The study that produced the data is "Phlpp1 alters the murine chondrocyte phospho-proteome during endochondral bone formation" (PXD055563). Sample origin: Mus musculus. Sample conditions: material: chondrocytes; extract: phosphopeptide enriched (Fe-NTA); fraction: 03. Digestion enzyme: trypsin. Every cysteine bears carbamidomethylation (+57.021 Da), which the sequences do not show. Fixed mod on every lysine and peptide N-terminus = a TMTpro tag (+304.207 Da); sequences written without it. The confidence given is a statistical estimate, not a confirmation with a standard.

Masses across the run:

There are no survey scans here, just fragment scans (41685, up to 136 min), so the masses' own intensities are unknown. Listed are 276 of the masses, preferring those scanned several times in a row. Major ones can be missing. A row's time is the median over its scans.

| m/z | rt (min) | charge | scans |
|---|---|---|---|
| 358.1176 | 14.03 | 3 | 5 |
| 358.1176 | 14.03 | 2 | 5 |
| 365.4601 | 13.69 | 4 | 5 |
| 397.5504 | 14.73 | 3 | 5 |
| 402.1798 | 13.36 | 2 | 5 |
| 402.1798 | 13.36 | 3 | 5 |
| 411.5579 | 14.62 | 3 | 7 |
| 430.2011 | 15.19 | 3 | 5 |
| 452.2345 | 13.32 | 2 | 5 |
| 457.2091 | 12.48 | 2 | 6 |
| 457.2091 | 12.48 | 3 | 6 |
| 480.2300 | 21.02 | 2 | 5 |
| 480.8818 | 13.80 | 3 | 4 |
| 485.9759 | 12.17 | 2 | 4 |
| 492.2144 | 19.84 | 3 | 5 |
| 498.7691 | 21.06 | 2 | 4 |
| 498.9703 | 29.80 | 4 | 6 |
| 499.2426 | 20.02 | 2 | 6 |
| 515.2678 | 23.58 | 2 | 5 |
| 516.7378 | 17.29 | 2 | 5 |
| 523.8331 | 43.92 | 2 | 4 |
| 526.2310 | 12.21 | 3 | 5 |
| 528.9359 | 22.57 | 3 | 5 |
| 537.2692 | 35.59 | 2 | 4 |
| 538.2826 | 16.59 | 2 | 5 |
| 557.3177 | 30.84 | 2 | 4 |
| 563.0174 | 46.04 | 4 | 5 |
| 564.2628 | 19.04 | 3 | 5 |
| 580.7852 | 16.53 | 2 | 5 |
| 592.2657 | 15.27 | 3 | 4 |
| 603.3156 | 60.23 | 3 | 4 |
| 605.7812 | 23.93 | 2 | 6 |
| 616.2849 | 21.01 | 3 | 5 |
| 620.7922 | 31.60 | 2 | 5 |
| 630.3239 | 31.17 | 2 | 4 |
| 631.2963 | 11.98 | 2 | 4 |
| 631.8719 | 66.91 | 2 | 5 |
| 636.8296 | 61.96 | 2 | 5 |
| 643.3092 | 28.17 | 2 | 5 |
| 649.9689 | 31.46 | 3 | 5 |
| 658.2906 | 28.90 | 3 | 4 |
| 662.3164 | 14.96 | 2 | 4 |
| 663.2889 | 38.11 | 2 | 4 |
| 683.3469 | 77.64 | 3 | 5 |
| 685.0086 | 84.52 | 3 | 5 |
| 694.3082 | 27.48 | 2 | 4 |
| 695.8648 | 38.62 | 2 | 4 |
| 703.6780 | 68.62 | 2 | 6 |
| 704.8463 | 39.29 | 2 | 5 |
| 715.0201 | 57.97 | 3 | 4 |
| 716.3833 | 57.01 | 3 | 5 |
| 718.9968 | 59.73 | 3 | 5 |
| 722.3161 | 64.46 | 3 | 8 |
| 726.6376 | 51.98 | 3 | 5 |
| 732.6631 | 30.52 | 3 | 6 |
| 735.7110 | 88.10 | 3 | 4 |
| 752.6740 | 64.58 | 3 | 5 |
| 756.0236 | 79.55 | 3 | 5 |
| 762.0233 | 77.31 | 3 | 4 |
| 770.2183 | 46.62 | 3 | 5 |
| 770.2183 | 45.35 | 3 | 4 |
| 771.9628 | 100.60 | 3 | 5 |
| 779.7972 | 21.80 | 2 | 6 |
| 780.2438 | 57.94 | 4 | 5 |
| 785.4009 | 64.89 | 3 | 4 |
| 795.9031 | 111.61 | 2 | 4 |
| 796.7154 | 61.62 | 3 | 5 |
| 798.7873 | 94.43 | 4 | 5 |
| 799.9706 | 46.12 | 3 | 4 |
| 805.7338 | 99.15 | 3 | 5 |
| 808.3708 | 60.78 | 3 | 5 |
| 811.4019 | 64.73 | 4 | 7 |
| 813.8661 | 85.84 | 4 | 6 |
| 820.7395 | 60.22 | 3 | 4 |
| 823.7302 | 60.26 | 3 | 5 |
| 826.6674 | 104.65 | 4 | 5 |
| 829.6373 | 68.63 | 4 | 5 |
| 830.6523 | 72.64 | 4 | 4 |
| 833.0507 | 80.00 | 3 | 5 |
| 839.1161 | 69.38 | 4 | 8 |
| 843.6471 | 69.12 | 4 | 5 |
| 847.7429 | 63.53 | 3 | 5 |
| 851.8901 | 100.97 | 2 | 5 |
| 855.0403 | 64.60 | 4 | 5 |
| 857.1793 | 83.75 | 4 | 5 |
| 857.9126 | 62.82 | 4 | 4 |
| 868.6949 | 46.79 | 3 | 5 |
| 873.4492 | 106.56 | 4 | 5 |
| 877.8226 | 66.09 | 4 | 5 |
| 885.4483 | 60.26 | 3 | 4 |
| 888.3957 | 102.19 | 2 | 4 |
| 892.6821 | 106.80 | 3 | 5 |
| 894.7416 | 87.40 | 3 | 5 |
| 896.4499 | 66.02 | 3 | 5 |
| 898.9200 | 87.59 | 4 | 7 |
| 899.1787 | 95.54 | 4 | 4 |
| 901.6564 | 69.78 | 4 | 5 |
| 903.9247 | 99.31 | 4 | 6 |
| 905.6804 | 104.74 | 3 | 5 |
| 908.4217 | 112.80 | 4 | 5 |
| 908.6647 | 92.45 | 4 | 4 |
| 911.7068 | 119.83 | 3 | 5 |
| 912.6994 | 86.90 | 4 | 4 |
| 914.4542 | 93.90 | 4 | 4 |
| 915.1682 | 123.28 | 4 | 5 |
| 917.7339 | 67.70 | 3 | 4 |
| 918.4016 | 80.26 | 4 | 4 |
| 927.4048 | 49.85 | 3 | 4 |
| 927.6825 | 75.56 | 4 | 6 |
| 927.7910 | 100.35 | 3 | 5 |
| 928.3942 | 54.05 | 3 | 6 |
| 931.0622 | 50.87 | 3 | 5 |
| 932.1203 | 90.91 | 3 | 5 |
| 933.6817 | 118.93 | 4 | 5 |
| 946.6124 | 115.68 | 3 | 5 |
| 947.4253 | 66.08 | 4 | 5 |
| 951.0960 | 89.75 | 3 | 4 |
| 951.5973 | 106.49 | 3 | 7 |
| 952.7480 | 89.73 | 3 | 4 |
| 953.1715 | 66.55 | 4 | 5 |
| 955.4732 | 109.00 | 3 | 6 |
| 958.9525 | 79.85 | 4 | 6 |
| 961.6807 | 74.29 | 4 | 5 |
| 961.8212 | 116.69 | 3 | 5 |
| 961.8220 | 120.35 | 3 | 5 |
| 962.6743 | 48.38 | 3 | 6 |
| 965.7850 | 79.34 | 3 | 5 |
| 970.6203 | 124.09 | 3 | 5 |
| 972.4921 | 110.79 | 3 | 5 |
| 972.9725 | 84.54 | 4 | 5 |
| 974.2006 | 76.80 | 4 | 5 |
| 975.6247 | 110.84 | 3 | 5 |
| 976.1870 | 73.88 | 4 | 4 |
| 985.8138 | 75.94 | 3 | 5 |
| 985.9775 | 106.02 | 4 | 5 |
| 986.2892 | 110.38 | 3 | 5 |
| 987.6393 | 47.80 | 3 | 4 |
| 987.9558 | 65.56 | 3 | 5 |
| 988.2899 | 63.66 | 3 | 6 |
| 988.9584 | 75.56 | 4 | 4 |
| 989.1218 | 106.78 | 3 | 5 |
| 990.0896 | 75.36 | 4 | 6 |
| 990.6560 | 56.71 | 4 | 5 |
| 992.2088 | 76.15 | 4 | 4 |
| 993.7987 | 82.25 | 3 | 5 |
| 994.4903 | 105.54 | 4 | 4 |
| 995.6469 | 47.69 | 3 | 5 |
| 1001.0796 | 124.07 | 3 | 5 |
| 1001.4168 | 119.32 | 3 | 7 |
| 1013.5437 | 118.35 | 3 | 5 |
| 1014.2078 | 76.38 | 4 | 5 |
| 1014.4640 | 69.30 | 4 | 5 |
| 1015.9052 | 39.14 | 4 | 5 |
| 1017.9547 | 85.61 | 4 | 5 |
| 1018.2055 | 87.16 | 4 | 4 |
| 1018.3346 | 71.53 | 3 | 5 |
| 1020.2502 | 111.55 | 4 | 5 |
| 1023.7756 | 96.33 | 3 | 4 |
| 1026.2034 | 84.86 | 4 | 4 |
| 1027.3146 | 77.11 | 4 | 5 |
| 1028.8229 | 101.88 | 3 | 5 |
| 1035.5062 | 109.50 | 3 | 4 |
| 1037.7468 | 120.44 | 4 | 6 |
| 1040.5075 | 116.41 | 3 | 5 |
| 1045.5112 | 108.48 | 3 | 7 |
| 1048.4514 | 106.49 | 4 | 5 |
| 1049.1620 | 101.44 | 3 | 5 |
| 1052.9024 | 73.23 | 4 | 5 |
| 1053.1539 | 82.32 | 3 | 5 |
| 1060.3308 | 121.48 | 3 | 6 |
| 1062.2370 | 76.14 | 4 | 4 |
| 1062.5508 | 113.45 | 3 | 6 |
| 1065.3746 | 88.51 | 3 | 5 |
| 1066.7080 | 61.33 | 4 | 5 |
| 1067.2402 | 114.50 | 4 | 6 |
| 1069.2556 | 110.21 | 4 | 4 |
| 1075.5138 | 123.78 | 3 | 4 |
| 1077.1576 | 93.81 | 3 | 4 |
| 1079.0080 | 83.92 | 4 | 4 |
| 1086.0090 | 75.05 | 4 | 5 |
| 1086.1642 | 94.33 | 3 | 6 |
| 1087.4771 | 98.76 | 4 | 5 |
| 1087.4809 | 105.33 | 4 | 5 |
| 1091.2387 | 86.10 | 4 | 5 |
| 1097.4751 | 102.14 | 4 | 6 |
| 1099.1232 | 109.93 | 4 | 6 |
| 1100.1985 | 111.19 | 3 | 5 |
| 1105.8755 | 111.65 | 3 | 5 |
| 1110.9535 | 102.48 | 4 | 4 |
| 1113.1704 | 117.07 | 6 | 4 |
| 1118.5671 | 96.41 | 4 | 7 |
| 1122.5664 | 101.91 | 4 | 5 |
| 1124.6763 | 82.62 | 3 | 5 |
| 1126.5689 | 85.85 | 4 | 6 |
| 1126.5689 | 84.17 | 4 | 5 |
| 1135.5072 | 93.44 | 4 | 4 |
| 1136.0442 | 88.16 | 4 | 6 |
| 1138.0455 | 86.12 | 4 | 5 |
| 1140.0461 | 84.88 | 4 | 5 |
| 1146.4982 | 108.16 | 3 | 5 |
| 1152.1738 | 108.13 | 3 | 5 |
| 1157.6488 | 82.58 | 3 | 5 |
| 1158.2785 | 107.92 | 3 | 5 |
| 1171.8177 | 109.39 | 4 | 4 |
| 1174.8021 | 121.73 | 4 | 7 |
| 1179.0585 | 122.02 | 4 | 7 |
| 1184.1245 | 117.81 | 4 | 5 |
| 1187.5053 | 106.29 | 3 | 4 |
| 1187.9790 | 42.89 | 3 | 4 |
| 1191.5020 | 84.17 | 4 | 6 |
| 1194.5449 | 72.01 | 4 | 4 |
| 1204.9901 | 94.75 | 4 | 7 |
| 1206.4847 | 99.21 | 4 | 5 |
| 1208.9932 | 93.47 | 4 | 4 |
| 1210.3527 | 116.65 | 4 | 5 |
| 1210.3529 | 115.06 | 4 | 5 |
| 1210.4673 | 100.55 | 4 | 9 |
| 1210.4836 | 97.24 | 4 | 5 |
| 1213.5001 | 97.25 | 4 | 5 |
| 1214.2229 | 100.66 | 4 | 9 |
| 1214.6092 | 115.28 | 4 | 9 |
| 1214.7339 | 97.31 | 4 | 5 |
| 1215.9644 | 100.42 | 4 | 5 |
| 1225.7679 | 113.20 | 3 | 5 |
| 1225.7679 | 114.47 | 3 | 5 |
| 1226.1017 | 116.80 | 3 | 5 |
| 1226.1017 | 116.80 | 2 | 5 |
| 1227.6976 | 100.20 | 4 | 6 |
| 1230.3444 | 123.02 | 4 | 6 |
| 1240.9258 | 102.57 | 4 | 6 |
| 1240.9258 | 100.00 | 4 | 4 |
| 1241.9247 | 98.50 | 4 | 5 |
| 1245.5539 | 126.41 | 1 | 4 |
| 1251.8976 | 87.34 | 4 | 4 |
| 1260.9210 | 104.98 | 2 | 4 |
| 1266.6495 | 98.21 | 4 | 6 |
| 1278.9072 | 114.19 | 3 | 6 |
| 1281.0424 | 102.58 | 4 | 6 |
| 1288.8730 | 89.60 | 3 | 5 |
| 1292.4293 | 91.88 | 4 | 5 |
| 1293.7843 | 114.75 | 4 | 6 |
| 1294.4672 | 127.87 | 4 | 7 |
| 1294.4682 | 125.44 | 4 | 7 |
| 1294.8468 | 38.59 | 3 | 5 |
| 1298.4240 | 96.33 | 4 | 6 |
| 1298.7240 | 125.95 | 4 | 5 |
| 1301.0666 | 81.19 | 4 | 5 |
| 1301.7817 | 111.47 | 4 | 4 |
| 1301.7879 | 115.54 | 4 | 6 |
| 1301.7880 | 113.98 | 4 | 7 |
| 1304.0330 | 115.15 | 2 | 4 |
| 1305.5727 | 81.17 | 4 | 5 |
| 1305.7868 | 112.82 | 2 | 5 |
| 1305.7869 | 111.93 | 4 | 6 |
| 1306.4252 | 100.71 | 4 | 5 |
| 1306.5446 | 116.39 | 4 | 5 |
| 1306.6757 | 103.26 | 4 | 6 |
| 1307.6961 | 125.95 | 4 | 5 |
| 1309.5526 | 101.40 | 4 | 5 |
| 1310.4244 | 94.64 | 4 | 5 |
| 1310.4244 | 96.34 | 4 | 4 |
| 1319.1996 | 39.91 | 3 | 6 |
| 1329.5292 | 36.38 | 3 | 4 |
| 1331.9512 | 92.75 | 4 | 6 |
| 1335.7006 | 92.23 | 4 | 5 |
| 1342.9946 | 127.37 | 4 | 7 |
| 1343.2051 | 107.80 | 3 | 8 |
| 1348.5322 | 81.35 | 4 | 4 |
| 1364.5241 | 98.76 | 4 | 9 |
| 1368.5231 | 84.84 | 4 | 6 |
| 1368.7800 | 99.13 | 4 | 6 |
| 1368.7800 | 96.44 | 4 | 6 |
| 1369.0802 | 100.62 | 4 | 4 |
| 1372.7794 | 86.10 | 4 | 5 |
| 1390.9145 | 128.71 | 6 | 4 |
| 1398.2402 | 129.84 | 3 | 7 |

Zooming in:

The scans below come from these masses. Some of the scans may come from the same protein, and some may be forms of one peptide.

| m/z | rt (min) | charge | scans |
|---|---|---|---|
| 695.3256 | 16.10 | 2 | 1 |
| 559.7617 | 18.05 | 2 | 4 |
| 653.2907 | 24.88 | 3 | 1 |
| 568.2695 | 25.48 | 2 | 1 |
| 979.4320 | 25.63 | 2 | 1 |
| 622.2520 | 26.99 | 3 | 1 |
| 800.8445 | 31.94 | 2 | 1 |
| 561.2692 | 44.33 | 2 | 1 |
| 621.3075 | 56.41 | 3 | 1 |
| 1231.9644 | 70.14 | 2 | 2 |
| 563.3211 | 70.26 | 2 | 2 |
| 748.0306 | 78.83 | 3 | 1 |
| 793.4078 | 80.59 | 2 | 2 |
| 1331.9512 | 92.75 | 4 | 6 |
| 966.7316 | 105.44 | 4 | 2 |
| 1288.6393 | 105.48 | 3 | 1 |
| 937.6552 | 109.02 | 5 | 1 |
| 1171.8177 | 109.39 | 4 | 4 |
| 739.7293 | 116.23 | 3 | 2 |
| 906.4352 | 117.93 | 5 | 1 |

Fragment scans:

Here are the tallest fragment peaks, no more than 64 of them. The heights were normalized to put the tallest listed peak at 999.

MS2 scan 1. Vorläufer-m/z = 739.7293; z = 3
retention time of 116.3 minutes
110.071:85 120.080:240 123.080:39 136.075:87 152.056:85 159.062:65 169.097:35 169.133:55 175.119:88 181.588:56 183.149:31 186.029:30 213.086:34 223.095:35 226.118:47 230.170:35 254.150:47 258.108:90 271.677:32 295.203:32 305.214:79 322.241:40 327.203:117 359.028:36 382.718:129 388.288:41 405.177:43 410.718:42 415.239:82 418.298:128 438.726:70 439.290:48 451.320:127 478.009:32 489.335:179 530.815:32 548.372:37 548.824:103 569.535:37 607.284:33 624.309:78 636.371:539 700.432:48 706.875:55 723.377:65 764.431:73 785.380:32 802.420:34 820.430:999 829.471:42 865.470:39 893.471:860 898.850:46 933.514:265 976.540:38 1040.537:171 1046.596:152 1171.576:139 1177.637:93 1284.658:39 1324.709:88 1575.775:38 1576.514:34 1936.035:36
Peptide matches:
1. LAM[Oxidation]QEFMILPVGASSFR - 99%
Assignments: 120.080 [immonium F], 175.119 [y1], 254.150 [internal PVG], 258.108 [internal QE], 305.214 [whole tag], 405.177 [internal QEF], 410.718 [y8²⁺], 418.298 [b1], 489.335 [b2], 607.284 [y6-NH3], 624.309 [y6], 636.371 [b3], 700.432 [b4-CH4SO], 723.377 [y7], 764.431 [b4], 802.420 [y8-H2O], 820.430 [y8], 829.471 [b5-CH4SO], 865.470 [a5], 893.471 [b5], 933.514 [y9], 976.540 [b6-CH4SO], 1040.537 [b6], 1046.596 [y10], 1171.576 [b7], 1177.637 [y11], 1284.658 [b8], 1324.709 [y12]

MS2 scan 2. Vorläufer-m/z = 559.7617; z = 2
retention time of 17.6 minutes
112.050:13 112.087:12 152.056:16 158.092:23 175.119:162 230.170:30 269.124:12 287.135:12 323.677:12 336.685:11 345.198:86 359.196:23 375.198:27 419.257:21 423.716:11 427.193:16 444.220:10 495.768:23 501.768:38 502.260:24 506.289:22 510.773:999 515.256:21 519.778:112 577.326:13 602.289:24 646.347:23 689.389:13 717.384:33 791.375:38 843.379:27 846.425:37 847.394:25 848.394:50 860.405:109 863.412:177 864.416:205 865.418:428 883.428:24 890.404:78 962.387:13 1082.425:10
Peptide matches:
1. NSAS[Phospho]AER - 99%
Assignments: 112.087 [immonium R-NH3], 158.092 [y1-NH3], 175.119 [y1], 287.135 [y2-NH3], 375.198 [y3], 419.257 [b1], 444.220 [y4-H3PO4], 506.289 [b2], 510.773 [precursor-H3PO4²⁺], 515.256 [y5-H3PO4], 577.326 [b3], 602.289 [y6-H3PO4], 646.347 [b4-H3PO4], 717.384 [b5-H3PO4], 846.425 [b6-H3PO4]

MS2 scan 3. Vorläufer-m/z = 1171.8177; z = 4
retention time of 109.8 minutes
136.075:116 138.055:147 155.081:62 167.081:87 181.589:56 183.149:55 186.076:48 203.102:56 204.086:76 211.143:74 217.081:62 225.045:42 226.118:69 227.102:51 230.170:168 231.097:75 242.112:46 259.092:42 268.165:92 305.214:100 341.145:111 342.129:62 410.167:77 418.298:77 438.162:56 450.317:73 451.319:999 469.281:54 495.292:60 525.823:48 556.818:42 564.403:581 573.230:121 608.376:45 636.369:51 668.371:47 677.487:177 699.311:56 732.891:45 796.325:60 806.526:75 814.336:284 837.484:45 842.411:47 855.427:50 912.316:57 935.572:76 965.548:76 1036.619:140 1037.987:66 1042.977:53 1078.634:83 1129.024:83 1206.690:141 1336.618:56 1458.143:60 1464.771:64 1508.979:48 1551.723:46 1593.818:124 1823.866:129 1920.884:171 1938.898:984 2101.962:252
Peptide matches:
1. RTFQQIQEEEDDDYPGSYS[Phospho]PQDPSAGPLLTEELIK - 75%
2. RTFQQIQEEEDDDYPGS[Phospho]YSPQDPSAGPLLTEELIK - 20%
Assignments for the first candidate: 136.075 [immonium Y], 155.081 [internal PG], 183.149 [internal PL-CO], 203.102 [internal TE-CO], 211.143 [internal PL], 226.118 [internal PQ], 231.097 [internal TE], 242.112 [internal PGS], 259.092 [internal EE], 268.165 [internal GPL], 305.214 [whole tag], 341.145 [internal PQD], 451.319 [y1], 564.403 [y2], 668.371 [b8²⁺], 677.487 [y3], 732.891 [b9²⁺], 806.526 [y4], 837.484 [b4], 935.572 [y5], 965.548 [b5], 1036.619 [y6], 1042.977 [b14-NH3²⁺], 1078.634 [b6], 1206.690 [b7], 1336.618 [b20-H3PO4²⁺], 1458.143 [b22-H3PO4²⁺], 1464.771 [b9], 1593.818 [b10], 1823.866 [b12], 1920.884 [b13-H2O], 1938.898 [b13], 2101.962 [b14]

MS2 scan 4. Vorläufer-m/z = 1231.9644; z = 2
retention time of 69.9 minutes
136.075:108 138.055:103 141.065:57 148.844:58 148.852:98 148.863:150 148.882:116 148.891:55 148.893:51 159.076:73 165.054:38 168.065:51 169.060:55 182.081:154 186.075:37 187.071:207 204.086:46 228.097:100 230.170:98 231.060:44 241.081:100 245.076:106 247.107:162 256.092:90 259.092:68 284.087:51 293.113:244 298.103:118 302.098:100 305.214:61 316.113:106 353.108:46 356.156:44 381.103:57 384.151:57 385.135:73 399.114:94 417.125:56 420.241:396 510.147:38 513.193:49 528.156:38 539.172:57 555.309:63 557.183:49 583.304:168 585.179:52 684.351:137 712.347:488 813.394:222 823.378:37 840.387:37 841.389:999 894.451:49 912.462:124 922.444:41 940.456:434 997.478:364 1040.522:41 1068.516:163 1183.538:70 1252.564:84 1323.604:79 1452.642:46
Peptide matches:
1. DYEEVGADS[Phospho]AEGDDEGEEY - 99%
Assignments: 136.075 [immonium Y], 159.076 [internal AD-CO], 182.081 [y1], 187.071 [internal AD], 231.060 [internal DD], 241.081 [internal EE-H2O], 245.076 [internal DE], 259.092 [internal EE], 284.087 [internal EGD-H2O], 293.113 [y2-H2O], 298.103 [internal EGE-H2O], 302.098 [internal EGD], 305.214 [whole tag], 316.113 [internal EGE], 417.125 [internal EGDD], 420.241 [b1], 555.309 [a2], 583.304 [b2], 684.351 [a3], 712.347 [b3], 813.394 [a4], 823.378 [b4-H2O], 841.389 [b4], 912.462 [a5], 922.444 [b5-H2O], 940.456 [b5], 997.478 [b6], 1040.522 [a7], 1068.516 [b7], 1183.538 [b8], 1252.564 [b9-H3PO4], 1323.604 [b10-H3PO4], 1452.642 [b11-H3PO4]

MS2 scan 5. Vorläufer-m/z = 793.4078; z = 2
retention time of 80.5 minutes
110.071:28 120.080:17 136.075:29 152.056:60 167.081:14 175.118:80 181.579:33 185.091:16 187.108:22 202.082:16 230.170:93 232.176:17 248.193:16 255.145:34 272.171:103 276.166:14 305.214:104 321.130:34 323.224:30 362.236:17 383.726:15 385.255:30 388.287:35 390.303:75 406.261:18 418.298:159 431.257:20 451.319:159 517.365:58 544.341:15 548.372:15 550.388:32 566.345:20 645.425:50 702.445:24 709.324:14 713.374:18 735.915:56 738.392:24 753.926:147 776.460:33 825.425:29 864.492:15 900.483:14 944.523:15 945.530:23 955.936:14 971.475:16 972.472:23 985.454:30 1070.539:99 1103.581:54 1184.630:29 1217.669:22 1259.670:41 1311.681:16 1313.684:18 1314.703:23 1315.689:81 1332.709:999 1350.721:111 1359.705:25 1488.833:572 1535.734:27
Peptide matches:
1. IVQMS[Phospho]GNSLPR - 55%
2. IVQMSGNS[Phospho]LPR - 45%
Assignments for the first candidate: 175.118 [y1], 255.145 [y2-NH3], 272.171 [y2], 305.214 [whole tag], 385.255 [y3], 390.303 [a1], 418.298 [b1], 517.365 [b2], 645.425 [b3], 776.460 [b4], 971.475 [y9-H3PO4], 1070.539 [y10-H3PO4], 1103.581 [b8-H3PO4]

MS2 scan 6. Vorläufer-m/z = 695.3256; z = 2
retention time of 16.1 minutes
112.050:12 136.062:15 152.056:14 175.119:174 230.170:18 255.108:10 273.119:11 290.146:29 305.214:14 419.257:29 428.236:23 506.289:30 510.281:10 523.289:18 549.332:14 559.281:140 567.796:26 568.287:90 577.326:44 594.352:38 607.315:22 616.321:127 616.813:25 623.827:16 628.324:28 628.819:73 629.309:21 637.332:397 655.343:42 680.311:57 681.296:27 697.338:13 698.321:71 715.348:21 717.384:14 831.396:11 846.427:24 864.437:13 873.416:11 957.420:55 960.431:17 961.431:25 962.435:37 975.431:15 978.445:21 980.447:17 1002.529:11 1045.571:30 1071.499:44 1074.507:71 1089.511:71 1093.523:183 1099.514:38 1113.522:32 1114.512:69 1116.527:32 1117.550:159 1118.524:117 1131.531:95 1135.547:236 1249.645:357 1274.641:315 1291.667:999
Compared with scan 2, this peptide measures about 271.13 Da heavier. Recurring here: scan 2's b1, b2, b3 and y1.
Peptide matches:
1. NSAS[Phospho]AERDR - 99%
Assignments: 175.119 [y1], 273.119 [y2-NH3], 290.146 [y2], 305.214 [whole tag], 419.257 [b1], 428.236 [y3-H2O], 506.289 [b2], 549.332 [a3], 559.281 [b8-H3PO4²⁺], 577.326 [b3], 715.348 [y6-H3PO4], 717.384 [b5-H3PO4], 846.427 [b6-H3PO4], 873.416 [y8-H3PO4], 1002.529 [b7-H3PO4], 1117.550 [b8-H3PO4]

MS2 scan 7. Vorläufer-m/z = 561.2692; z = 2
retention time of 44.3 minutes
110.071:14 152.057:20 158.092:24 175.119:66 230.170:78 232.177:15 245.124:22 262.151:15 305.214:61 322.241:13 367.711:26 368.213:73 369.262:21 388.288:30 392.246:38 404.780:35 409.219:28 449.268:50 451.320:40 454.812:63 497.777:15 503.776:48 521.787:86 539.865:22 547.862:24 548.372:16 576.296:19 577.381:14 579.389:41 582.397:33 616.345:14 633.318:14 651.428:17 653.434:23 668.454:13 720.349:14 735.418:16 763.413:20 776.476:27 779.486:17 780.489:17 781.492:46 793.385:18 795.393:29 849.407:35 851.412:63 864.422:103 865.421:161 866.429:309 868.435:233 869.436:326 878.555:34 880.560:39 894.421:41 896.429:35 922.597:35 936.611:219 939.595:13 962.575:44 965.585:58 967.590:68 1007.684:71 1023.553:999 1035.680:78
Peptide matches:
1. SGPS[Phospho]FSR - 90%
Assignments: 158.092 [y1-NH3], 175.119 [y1], 245.124 [y2-NH3], 262.151 [y2], 305.214 [whole tag], 392.246 [b1], 409.219 [y3], 449.268 [b2]

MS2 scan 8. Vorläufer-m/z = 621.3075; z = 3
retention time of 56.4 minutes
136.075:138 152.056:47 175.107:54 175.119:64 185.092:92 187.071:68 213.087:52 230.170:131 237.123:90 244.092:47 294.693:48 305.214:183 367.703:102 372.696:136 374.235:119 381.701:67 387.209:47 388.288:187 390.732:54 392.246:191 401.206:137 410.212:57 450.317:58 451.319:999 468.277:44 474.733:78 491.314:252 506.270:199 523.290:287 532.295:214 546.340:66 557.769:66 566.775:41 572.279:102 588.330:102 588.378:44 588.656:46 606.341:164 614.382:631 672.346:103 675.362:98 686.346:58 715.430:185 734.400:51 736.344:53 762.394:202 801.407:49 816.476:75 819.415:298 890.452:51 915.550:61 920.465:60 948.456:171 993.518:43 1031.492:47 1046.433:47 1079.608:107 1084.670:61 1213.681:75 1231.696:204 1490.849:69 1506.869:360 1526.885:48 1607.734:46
Peptide matches:
1. SVDS[Phospho]SGETTYK - 65%
2. SVDSS[Phospho]GETTYK - 30%
Assignments for the first candidate: 136.075 [immonium Y], 187.071 [internal GE], 305.214 [whole tag], 392.246 [b1], 451.319 [y1], 491.314 [b2], 588.330 [b3-H2O], 606.341 [b3], 614.382 [y2], 675.362 [b4-H3PO4], 715.430 [y3], 762.394 [b5-H3PO4], 816.476 [y4], 819.415 [b6-H3PO4], 948.456 [b7-H3PO4], 1046.433 [b7]

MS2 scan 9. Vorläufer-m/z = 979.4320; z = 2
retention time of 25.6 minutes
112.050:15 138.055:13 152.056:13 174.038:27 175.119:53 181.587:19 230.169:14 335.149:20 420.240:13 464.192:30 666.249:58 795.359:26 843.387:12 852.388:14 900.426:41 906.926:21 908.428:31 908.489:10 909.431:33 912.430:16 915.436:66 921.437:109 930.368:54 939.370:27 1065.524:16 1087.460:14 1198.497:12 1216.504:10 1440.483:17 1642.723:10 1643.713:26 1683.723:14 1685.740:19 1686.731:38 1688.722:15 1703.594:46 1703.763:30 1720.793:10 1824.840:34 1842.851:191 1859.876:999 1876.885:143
Peptide matches:
1. GGS[Phospho]REYETGGGSSSSR - 90%
Assignments: 175.119 [y1], 795.359 [y9], 843.387 [b15-H3PO4²⁺], 1065.524 [b7-H3PO4], 1087.460 [y11], 1198.497 [y12-H2O], 1216.504 [y12], 1685.740 [b15-H3PO4], 1686.731 [b15-H3PO4+i]

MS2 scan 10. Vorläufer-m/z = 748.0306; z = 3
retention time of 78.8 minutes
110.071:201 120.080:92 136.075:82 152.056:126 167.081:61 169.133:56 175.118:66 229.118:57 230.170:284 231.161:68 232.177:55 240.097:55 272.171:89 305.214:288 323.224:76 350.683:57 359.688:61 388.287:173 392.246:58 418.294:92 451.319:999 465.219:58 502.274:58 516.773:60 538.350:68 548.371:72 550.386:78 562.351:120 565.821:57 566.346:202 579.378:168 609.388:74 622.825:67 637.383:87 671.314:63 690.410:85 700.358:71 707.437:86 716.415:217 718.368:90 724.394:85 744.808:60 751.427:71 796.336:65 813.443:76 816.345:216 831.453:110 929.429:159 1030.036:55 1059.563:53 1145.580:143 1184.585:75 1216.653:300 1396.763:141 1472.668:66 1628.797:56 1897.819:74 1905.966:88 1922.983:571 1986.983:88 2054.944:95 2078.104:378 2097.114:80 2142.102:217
Peptide matches:
1. SS[Phospho]QELLDCSMQQK - 98%
Assignments: 305.214 [whole tag], 392.246 [b1], 451.319 [y1], 562.351 [y2-NH3], 579.378 [y2], 690.410 [y3-NH3], 707.437 [y3], 718.368 [b4-H3PO4], 816.345 [b4], 831.453 [b5-H3PO4], 929.429 [b5], 1059.563 [b7-H3PO4]

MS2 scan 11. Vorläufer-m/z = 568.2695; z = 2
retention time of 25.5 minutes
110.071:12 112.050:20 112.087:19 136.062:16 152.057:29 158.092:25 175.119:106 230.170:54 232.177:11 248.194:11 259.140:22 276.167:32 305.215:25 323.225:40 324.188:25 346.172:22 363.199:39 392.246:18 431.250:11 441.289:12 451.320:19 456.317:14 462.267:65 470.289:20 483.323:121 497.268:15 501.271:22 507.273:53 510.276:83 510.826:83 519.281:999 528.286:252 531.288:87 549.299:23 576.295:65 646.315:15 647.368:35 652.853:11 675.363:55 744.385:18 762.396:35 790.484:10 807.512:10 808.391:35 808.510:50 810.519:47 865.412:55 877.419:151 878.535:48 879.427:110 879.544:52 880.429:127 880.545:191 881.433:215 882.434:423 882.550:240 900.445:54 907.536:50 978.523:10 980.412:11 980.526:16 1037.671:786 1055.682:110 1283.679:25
Peptide matches:
1. SDS[Phospho]VSTR - 98%
Assignments: 112.087 [immonium R-NH3], 158.092 [y1-NH3], 175.119 [y1], 259.140 [y2-NH3], 276.167 [y2], 305.215 [whole tag], 346.172 [y3-NH3], 363.199 [y3], 392.246 [b1], 462.267 [y4], 507.273 [b2], 519.281 [precursor-H3PO4²⁺], 531.288 [y5-H3PO4], 576.295 [b3-H3PO4], 646.315 [y6-H3PO4], 675.363 [b4-H3PO4], 762.396 [b5-H3PO4]

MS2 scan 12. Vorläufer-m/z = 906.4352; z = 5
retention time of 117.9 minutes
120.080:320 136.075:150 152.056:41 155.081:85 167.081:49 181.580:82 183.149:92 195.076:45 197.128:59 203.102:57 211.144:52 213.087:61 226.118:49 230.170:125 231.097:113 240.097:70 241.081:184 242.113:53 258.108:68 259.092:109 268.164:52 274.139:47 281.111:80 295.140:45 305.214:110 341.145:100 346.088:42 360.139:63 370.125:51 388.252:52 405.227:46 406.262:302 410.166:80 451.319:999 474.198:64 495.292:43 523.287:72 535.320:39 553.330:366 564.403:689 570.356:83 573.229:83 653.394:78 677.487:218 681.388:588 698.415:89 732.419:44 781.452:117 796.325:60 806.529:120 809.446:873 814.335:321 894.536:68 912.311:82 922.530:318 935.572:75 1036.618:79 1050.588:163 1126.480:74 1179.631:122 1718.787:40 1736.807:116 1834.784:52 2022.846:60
Peptide matches:
1. TFQQIQEEEDDDYPGSYS[Phospho]PQDPSAGPLLTEELIK - 55%
2. TFQQIQEEEDDDYPGS[Phospho]YSPQDPSAGPLLTEELIK - 15%
3. TFQQIQEEEDDDYPGSYSPQDPS[Phospho]AGPLLTEELIK - 10%
4. TFQQIQEEEDDDY[Phospho]PGSYSPQDPSAGPLLTEELIK - 5%
Assignments for the first candidate: 120.080 [immonium F], 136.075 [immonium Y], 155.081 [internal PG], 183.149 [internal PL-CO], 203.102 [internal TE-CO], 211.144 [internal PL], 213.087 [internal DP], 226.118 [internal PQ], 231.097 [internal TE], 240.097 [internal QE-H2O], 241.081 [internal EE-H2O], 242.113 [internal PGS], 258.108 [internal QE], 259.092 [internal EE], 268.164 [internal GPL], 305.214 [whole tag], 341.145 [internal PQD], 346.088 [internal DDD], 360.139 [internal TEE], 406.262 [b1], 451.319 [y1], 523.287 [internal PSAGPL], 535.320 [b2-H2O], 553.330 [b2], 564.403 [y2], 653.394 [a3], 677.487 [y3], 681.388 [b3], 781.452 [a4], 806.529 [y4], 809.446 [b4], 894.536 [a5], 922.530 [b5], 935.572 [y5], 1036.618 [y6], 1050.588 [b6], 1179.631 [b7]

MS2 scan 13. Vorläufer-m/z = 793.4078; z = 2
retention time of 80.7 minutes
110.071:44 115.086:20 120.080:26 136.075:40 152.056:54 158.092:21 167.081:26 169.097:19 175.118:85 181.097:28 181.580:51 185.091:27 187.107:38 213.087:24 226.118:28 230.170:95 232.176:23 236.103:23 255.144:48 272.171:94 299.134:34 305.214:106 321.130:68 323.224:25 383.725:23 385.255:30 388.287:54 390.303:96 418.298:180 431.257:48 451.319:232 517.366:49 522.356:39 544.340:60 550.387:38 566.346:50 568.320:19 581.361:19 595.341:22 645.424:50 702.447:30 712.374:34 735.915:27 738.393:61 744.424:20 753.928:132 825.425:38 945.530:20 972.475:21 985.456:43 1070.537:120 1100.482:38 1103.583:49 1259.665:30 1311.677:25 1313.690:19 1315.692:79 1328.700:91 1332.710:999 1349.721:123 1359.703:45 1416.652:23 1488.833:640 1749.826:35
Peptide matches:
1. IVQMSGNS[Phospho]LPR - 80%
2. IVQMS[Phospho]GNSLPR - 15%
Assignments for the first candidate: 158.092 [y1-NH3], 175.118 [y1], 255.144 [y2-NH3], 272.171 [y2], 305.214 [whole tag], 385.255 [y3], 390.303 [a1], 418.298 [b1], 517.366 [b2], 568.320 [y5-H3PO4], 645.424 [b3], 712.374 [y7-H3PO4], 744.424 [precursor-H3PO4²⁺], 1070.537 [y10-H3PO4], 1103.583 [b8-H3PO4]

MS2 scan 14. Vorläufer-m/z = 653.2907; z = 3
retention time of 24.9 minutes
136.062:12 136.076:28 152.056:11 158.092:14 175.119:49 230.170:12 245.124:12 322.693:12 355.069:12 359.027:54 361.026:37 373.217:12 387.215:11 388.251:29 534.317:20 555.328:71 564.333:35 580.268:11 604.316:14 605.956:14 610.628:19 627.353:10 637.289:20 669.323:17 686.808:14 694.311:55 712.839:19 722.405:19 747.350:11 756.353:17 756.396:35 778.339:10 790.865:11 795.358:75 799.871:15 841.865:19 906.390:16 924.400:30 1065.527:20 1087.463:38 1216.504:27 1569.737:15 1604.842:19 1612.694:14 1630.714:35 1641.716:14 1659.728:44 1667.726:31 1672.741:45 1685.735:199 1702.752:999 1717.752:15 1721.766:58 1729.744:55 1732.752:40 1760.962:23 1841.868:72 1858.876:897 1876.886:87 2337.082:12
The same neutral mass as scan 9, in a different charge state. Recurring here: that scan's y1, y9, y11 and y12.
Peptide matches:
1. GGS[Phospho]REYETGGGSSSSR - 90%
Assignments: 136.076 [immonium Y], 158.092 [y1-NH3], 175.119 [y1], 245.124 [y2-NH3], 322.693 [b4-H3PO4²⁺], 387.215 [b5-H3PO4²⁺], 580.268 [y6], 637.289 [y7], 669.323 [b11-H3PO4²⁺], 686.808 [y13²⁺], 694.311 [y8], 712.839 [b12-H3PO4²⁺], 756.353 [b13-H3PO4²⁺], 778.339 [y9-NH3], 795.358 [y9], 799.871 [b14-H3PO4²⁺], 906.390 [y10-H2O], 924.400 [y10], 1065.527 [b7-H3PO4], 1087.463 [y11], 1216.504 [y12]

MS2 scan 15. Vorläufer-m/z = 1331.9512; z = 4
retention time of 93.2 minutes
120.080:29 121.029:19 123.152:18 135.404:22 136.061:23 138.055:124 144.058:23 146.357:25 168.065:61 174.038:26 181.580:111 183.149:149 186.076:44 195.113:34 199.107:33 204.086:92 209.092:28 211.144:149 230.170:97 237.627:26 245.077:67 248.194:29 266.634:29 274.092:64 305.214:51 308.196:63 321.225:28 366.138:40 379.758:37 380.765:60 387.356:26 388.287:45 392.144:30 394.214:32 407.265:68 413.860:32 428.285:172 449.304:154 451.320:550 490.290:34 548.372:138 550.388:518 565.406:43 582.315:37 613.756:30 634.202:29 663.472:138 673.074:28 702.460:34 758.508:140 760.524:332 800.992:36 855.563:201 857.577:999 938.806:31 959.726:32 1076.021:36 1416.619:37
Peptide matches: not identified

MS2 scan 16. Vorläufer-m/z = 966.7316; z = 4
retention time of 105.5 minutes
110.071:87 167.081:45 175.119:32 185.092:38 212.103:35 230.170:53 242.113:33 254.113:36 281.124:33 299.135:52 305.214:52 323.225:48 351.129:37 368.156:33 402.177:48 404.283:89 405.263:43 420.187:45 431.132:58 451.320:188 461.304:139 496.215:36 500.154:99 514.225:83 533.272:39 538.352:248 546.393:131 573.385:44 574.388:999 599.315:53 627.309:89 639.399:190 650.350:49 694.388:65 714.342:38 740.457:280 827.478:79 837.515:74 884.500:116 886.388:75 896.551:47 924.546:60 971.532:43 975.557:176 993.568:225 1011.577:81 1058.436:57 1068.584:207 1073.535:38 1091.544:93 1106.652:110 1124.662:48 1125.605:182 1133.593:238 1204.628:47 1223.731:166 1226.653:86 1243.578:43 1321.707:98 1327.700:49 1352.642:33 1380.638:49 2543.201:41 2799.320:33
Peptide matches:
1. VGLPS[Phospho]PSSLVPGGSSQLSGN[Deamidated]GNSATTGPSGSTTSK picked at isotope +1 - 70%
2. VGLPS[Phospho]PSSLVPGGSSQLSGNGN[Deamidated]SATTGPSGSTTSK picked at isotope +1 - 15%
Assignments for the first candidate: 167.081 [internal PS-H2O], 185.092 [internal PS], 212.103 [internal PGG], 242.113 [internal GPS], 299.135 [internal PGGS], 305.214 [whole tag], 404.283 [b1], 451.320 [y1], 461.304 [b2], 514.225 [internal PGGSSQ], 538.352 [y2], 546.393 [a3], 574.388 [b3], 639.399 [y3], 827.478 [y5], 837.515 [b6-H3PO4], 884.500 [y6], 924.546 [b7-H3PO4], 971.532 [y7], 1011.577 [b8-H3PO4], 1068.584 [y8], 1091.544 [b8-H2O], 1124.662 [b9-H3PO4], 1125.605 [y9], 1204.628 [b9-H2O], 1223.731 [b10-H3PO4], 1226.653 [y10], 1321.707 [b10], 1327.700 [y11]

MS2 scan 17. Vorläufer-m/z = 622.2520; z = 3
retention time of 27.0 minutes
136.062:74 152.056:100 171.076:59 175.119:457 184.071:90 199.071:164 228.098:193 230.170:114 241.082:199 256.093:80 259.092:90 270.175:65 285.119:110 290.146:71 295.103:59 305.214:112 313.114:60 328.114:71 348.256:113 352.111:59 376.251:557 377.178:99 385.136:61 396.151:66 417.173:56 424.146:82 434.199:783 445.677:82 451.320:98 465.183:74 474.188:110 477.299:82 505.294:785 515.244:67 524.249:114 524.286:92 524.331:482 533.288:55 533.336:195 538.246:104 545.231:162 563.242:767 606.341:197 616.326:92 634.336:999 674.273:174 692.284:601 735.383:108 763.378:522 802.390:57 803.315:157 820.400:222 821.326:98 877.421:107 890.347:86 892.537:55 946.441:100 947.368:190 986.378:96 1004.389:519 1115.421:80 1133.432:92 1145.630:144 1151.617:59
Peptide matches:
1. AEEEGGS[Phospho]EEEGSDR - 99%
Assignments: 175.119 [y1], 241.082 [internal EE-H2O], 259.092 [internal EE], 290.146 [y2], 305.214 [whole tag], 348.256 [a1], 376.251 [b1], 377.178 [y3], 417.173 [y4-NH3], 434.199 [y4], 445.677 [y8-H3PO4²⁺], 474.188 [y9-H3PO4²⁺], 477.299 [a2], 505.294 [b2], 545.231 [y5-H2O], 563.242 [y5], 606.341 [a3], 616.326 [b3-H2O], 634.336 [b3], 674.273 [y6-H2O], 692.284 [y6], 735.383 [a4], 763.378 [b4], 802.390 [b5-H2O], 803.315 [y7-H2O], 820.400 [b5], 821.326 [y7], 877.421 [b6], 890.347 [y8-H3PO4], 946.441 [b7-H3PO4], 947.368 [y9-H3PO4], 1004.389 [y10-H3PO4], 1133.432 [y11-H3PO4]

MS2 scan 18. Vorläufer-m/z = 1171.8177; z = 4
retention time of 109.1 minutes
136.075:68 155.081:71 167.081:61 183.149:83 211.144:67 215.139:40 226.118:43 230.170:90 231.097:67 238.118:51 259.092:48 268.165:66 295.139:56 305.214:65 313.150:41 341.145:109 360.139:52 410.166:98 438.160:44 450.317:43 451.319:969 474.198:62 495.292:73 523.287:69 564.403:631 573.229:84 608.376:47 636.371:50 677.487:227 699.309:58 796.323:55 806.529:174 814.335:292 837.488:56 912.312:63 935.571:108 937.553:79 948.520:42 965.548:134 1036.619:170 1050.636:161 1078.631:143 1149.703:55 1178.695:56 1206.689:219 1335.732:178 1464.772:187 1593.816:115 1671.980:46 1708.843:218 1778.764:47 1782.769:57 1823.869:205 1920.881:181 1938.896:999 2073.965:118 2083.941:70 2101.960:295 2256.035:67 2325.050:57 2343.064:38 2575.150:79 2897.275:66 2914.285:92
Peptide matches:
1. RTFQQIQEEEDDDYPGSYS[Phospho]PQDPSAGPLLTEELIK - 80%
2. RTFQQIQEEEDDDYPGS[Phospho]YSPQDPSAGPLLTEELIK - 15%
Assignments for the first candidate: 136.075 [immonium Y], 155.081 [internal PG], 183.149 [internal PL-CO], 211.144 [internal PL], 215.139 [internal LT], 226.118 [internal PQ], 231.097 [internal TE], 259.092 [internal EE], 268.165 [internal GPL], 305.214 [whole tag], 313.150 [internal PSAG], 341.145 [internal PQD], 360.139 [internal TEE], 451.319 [y1], 523.287 [internal PSAGPL], 564.403 [y2], 677.487 [y3], 806.529 [y4], 837.488 [b4], 935.571 [y5], 937.553 [a5], 948.520 [b5-NH3], 965.548 [b5], 1036.619 [y6], 1050.636 [a6], 1078.631 [b6], 1149.703 [y7], 1178.695 [a7], 1206.689 [b7], 1335.732 [b8], 1464.772 [b9], 1593.816 [b10], 1671.980 [y13], 1708.843 [b11], 1823.869 [b12], 1920.881 [b13-H2O], 1938.896 [b13], 2073.965 [a14], 2083.941 [b14-H2O], 2101.960 [b14], 2256.035 [b16], 2325.050 [b17-H2O], 2343.064 [b17], 2575.150 [b19-H3PO4]

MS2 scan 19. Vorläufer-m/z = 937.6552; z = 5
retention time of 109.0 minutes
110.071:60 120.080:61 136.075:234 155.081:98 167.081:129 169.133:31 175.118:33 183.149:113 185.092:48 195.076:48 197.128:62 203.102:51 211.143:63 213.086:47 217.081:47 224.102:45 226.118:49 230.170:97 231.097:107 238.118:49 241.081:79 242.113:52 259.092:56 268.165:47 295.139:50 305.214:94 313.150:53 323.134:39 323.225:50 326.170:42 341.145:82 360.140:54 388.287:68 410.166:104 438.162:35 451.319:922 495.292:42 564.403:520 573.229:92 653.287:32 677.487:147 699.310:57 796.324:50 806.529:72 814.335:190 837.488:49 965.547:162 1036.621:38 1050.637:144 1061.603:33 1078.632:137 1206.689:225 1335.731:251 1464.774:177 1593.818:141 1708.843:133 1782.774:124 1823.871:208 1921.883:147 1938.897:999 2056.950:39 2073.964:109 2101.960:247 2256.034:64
Peptide matches:
1. RTFQQIQEEEDDDYPGSYS[Phospho]PQDPSAGPLLTEELIK - 65%
2. RTFQQIQEEEDDDYPGSYSPQDPS[Phospho]AGPLLTEELIK - 15%
3. RTFQQIQEEEDDDYPGS[Phospho]YSPQDPSAGPLLTEELIK - 15%
Assignments for the first candidate: 120.080 [immonium F], 136.075 [immonium Y], 155.081 [internal PG], 167.081 [internal PS-H2O], 183.149 [internal PL-CO], 185.092 [internal PS], 203.102 [internal TE-CO], 211.143 [internal PL], 213.086 [internal DP], 224.102 [internal PGS-H2O], 226.118 [internal PQ], 231.097 [internal TE], 241.081 [internal EE-H2O], 242.113 [internal PGS], 259.092 [internal EE], 268.165 [internal GPL], 305.214 [whole tag], 313.150 [internal PSAG], 341.145 [internal PQD], 360.140 [internal TEE], 451.319 [y1], 564.403 [y2], 677.487 [y3], 806.529 [y4], 837.488 [b4], 965.547 [b5], 1036.621 [y6], 1050.637 [a6], 1061.603 [b6-NH3], 1078.632 [b6], 1206.689 [b7], 1335.731 [b8], 1464.774 [b9], 1593.818 [b10], 1708.843 [b11], 1823.871 [b12], 1921.883 [b13-NH3], 1938.897 [b13], 2073.964 [a14], 2101.960 [b14], 2256.034 [b16]

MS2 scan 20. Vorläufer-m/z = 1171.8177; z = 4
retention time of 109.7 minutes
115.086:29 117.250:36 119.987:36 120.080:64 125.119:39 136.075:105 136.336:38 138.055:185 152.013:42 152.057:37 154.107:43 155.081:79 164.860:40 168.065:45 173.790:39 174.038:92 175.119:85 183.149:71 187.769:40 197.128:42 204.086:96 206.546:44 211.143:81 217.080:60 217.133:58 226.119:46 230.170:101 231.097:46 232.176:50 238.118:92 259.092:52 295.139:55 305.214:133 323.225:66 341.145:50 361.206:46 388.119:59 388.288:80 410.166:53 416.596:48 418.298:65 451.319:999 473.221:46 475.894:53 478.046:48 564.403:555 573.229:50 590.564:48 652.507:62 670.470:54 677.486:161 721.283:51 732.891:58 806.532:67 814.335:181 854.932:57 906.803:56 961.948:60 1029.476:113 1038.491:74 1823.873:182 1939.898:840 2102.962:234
Peptide matches:
1. RTFQQIQEEEDDDYPGSYS[Phospho]PQDPSAGPLLTEELIK - 30%
2. RTFQQIQEEEDDDYPGSYSPQDPSAGPLLT[Phospho]EELIK - 10%
3. RTFQQIQEEEDDDYPGSYSPQDPS[Phospho]AGPLLTEELIK - 5%
4. RTFQQIQEEEDDDYPGS[Phospho]YSPQDPSAGPLLTEELIK - 5%
Assignments for the first candidate: 120.080 [immonium F], 136.075 [immonium Y], 155.081 [internal PG], 183.149 [internal PL-CO], 211.143 [internal PL], 226.119 [internal PQ], 231.097 [internal TE], 259.092 [internal EE], 305.214 [whole tag], 341.145 [internal PQD], 451.319 [y1], 473.221 [internal LTEE], 564.403 [y2], 677.486 [y3], 732.891 [b9²⁺], 806.532 [y4], 854.932 [b11²⁺], 1823.873 [b12]

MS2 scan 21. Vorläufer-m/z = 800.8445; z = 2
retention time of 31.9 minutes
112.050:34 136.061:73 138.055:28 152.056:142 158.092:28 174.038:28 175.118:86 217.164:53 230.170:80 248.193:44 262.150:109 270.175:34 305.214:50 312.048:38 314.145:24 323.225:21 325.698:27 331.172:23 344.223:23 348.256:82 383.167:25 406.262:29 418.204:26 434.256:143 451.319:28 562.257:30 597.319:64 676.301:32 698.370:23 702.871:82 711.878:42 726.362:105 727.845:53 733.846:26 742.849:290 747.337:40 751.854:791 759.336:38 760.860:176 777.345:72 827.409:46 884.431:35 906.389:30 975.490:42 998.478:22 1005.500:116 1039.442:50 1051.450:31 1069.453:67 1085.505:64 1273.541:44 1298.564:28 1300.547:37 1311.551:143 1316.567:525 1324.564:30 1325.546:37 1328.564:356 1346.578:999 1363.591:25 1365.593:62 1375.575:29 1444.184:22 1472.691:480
Peptide matches:
1. EYETGGGSSS[Phospho]SR - 80%
2. EYETGGGSS[Phospho]SSR - 15%
Assignments for the first candidate: 158.092 [y1-NH3], 175.118 [y1], 262.150 [y2], 305.214 [whole tag], 331.172 [y3-H3PO4], 406.262 [a1], 418.204 [y4-H3PO4], 434.256 [b1], 562.257 [y6-H3PO4], 597.319 [b2], 676.301 [y8-H3PO4], 698.370 [a3], 726.362 [b3], 751.854 [precursor-H3PO4²⁺], 777.345 [y9-H3PO4], 827.409 [b4], 884.431 [b5], 906.389 [y10-H3PO4], 998.478 [b7], 1069.453 [y11-H3PO4], 1085.505 [b8]

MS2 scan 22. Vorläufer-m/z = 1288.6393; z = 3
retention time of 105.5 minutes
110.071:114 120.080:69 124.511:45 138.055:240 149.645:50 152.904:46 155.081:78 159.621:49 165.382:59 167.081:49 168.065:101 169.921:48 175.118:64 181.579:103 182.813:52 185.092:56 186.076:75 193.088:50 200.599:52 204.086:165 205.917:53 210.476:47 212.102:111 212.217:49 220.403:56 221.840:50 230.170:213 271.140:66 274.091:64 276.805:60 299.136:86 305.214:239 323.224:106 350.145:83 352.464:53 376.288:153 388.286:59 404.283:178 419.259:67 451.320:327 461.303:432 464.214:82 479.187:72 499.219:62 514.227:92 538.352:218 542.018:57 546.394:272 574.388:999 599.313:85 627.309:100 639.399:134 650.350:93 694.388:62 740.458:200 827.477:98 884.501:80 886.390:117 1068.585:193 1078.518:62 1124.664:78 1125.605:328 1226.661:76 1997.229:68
Peptide matches:
1. VGLPS[Phospho]PSSLVPGGSSQLSGN[Deamidated]GNSATTGPSGSTTSK picked at isotope +1 - 70%
2. VGLPS[Phospho]PSSLVPGGSSQLSGNGN[Deamidated]SATTGPSGSTTSK picked at isotope +1 - 15%
Assignments for the first candidate: 155.081 [internal PG], 167.081 [internal PS-H2O], 185.092 [internal PS], 212.102 [internal PGG], 299.136 [internal PGGS], 305.214 [whole tag], 376.288 [a1], 404.283 [b1], 451.320 [y1], 461.303 [b2], 514.227 [internal PGGSSQ], 538.352 [y2], 546.394 [a3], 574.388 [b3], 639.399 [y3], 827.477 [y5], 884.501 [y6], 1068.585 [y8], 1124.664 [b9-H3PO4], 1125.605 [y9], 1226.661 [y10]

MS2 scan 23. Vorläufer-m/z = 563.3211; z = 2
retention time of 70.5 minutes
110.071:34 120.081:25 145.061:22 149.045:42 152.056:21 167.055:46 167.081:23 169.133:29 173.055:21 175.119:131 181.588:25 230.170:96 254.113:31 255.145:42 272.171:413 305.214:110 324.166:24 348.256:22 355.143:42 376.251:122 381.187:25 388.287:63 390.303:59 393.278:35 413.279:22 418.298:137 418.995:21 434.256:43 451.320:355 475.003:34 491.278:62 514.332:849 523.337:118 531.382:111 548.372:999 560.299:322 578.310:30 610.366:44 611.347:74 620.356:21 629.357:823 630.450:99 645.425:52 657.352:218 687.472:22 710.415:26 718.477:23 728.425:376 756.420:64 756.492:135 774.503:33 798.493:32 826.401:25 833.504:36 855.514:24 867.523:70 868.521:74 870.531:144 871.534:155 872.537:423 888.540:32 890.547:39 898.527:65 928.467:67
Peptide matches:
1. IIVGS[Phospho]PR - 85%
Assignments: 175.119 [y1], 255.145 [y2-NH3], 272.171 [y2], 305.214 [whole tag], 390.303 [a1], 418.298 [b1], 514.332 [precursor-H3PO4²⁺], 531.382 [b2], 610.366 [y6-H3PO4], 630.450 [b3], 687.472 [b4], 756.492 [b5-H3PO4]

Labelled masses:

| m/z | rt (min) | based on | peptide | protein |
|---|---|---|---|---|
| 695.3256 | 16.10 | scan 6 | NSAS[Phospho]AERDR | Rbm15 |
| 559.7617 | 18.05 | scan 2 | NSAS[Phospho]AER | Rbm15 |
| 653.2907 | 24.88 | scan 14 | GGS[Phospho]REYETGGGSSSSR | Rbm15 |
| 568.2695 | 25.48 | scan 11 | SDS[Phospho]VSTR | Akap9 |
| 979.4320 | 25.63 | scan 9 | GGS[Phospho]REYETGGGSSSSR | Rbm15 |
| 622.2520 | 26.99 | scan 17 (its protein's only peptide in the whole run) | AEEEGGS[Phospho]EEEGSDR | Nefm (rests on one peptide) |
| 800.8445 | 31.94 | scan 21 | EYETGGGSSS[Phospho]SR (site uncertain) | Rbm15 |
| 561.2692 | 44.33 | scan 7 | SGPS[Phospho]FSR | Pip5k1a |
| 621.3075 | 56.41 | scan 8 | SVDS[Phospho]SGETTYK (site uncertain) | Pip5k1a |
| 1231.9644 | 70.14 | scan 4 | DYEEVGADS[Phospho]AEGDDEGEEY | Tuba1c |
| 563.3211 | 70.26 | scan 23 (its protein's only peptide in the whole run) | IIVGS[Phospho]PR | Rab34 (rests on one peptide) |
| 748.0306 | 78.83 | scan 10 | SS[Phospho]QELLDCSMQQK | Akap9 |
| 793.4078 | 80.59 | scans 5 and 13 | IVQMSGNS[Phospho]LPR (site uncertain) | Sltm |
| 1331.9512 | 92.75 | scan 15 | unlabelled | - |
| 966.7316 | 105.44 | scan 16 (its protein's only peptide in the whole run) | VGLPS[Phospho]PSSLVPGGSSQLSGN[Deamidated]GNSATTGPSGSTTSK picked at isotope +1 (uncertain) | Ints12 (rests on one peptide) |
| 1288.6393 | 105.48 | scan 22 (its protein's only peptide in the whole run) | VGLPS[Phospho]PSSLVPGGSSQLSGN[Deamidated]GNSATTGPSGSTTSK picked at isotope +1 (uncertain) | Ints12, if the peptide is right (rests on one peptide) |
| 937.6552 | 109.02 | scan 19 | RTFQQIQEEEDDDYPGSYS[Phospho]PQDPSAGPLLTEELIK (site uncertain) | Rprd1b |
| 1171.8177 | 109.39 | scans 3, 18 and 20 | RTFQQIQEEEDDDYPGSYS[Phospho]PQDPSAGPLLTEELIK (site uncertain) | Rprd1b |
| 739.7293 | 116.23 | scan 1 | LAM[Oxidation]QEFMILPVGASSFR | Eno1 |
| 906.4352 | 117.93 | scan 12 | TFQQIQEEEDDDYPGSYS[Phospho]PQDPSAGPLLTEELIK (site uncertain) | Rprd1b |

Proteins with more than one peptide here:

- Scans 2, 6, 9, 14 and 21: 4 peptides of RNA-binding protein 15 (Rbm15, Q0VBL3). These scans cover residues 106-121 and 722-730 of its 962 residues.
- Scans 3, 12, 18 and 19: 2 peptides of Regulation of nuclear pre-mRNA domain-containing protein 1B (Rprd1b, Q9CSU0). These scans cover residues 148-182 of its 326 residues. Scan 20 may belong here too.
- Scans 7 and 8: 2 peptides of Phosphatidylinositol 4-phosphate 5-kinase type-1 alpha (Pip5k1a, P70182). These scans cover residues 53-63 and 450-456 of its 546 residues.
- Scans 10 and 11: 2 peptides of A-kinase anchor protein 9 (Akap9, Q70FJ1). These scans cover residues 2228-2234 and 3010-3022 of its 3797 residues.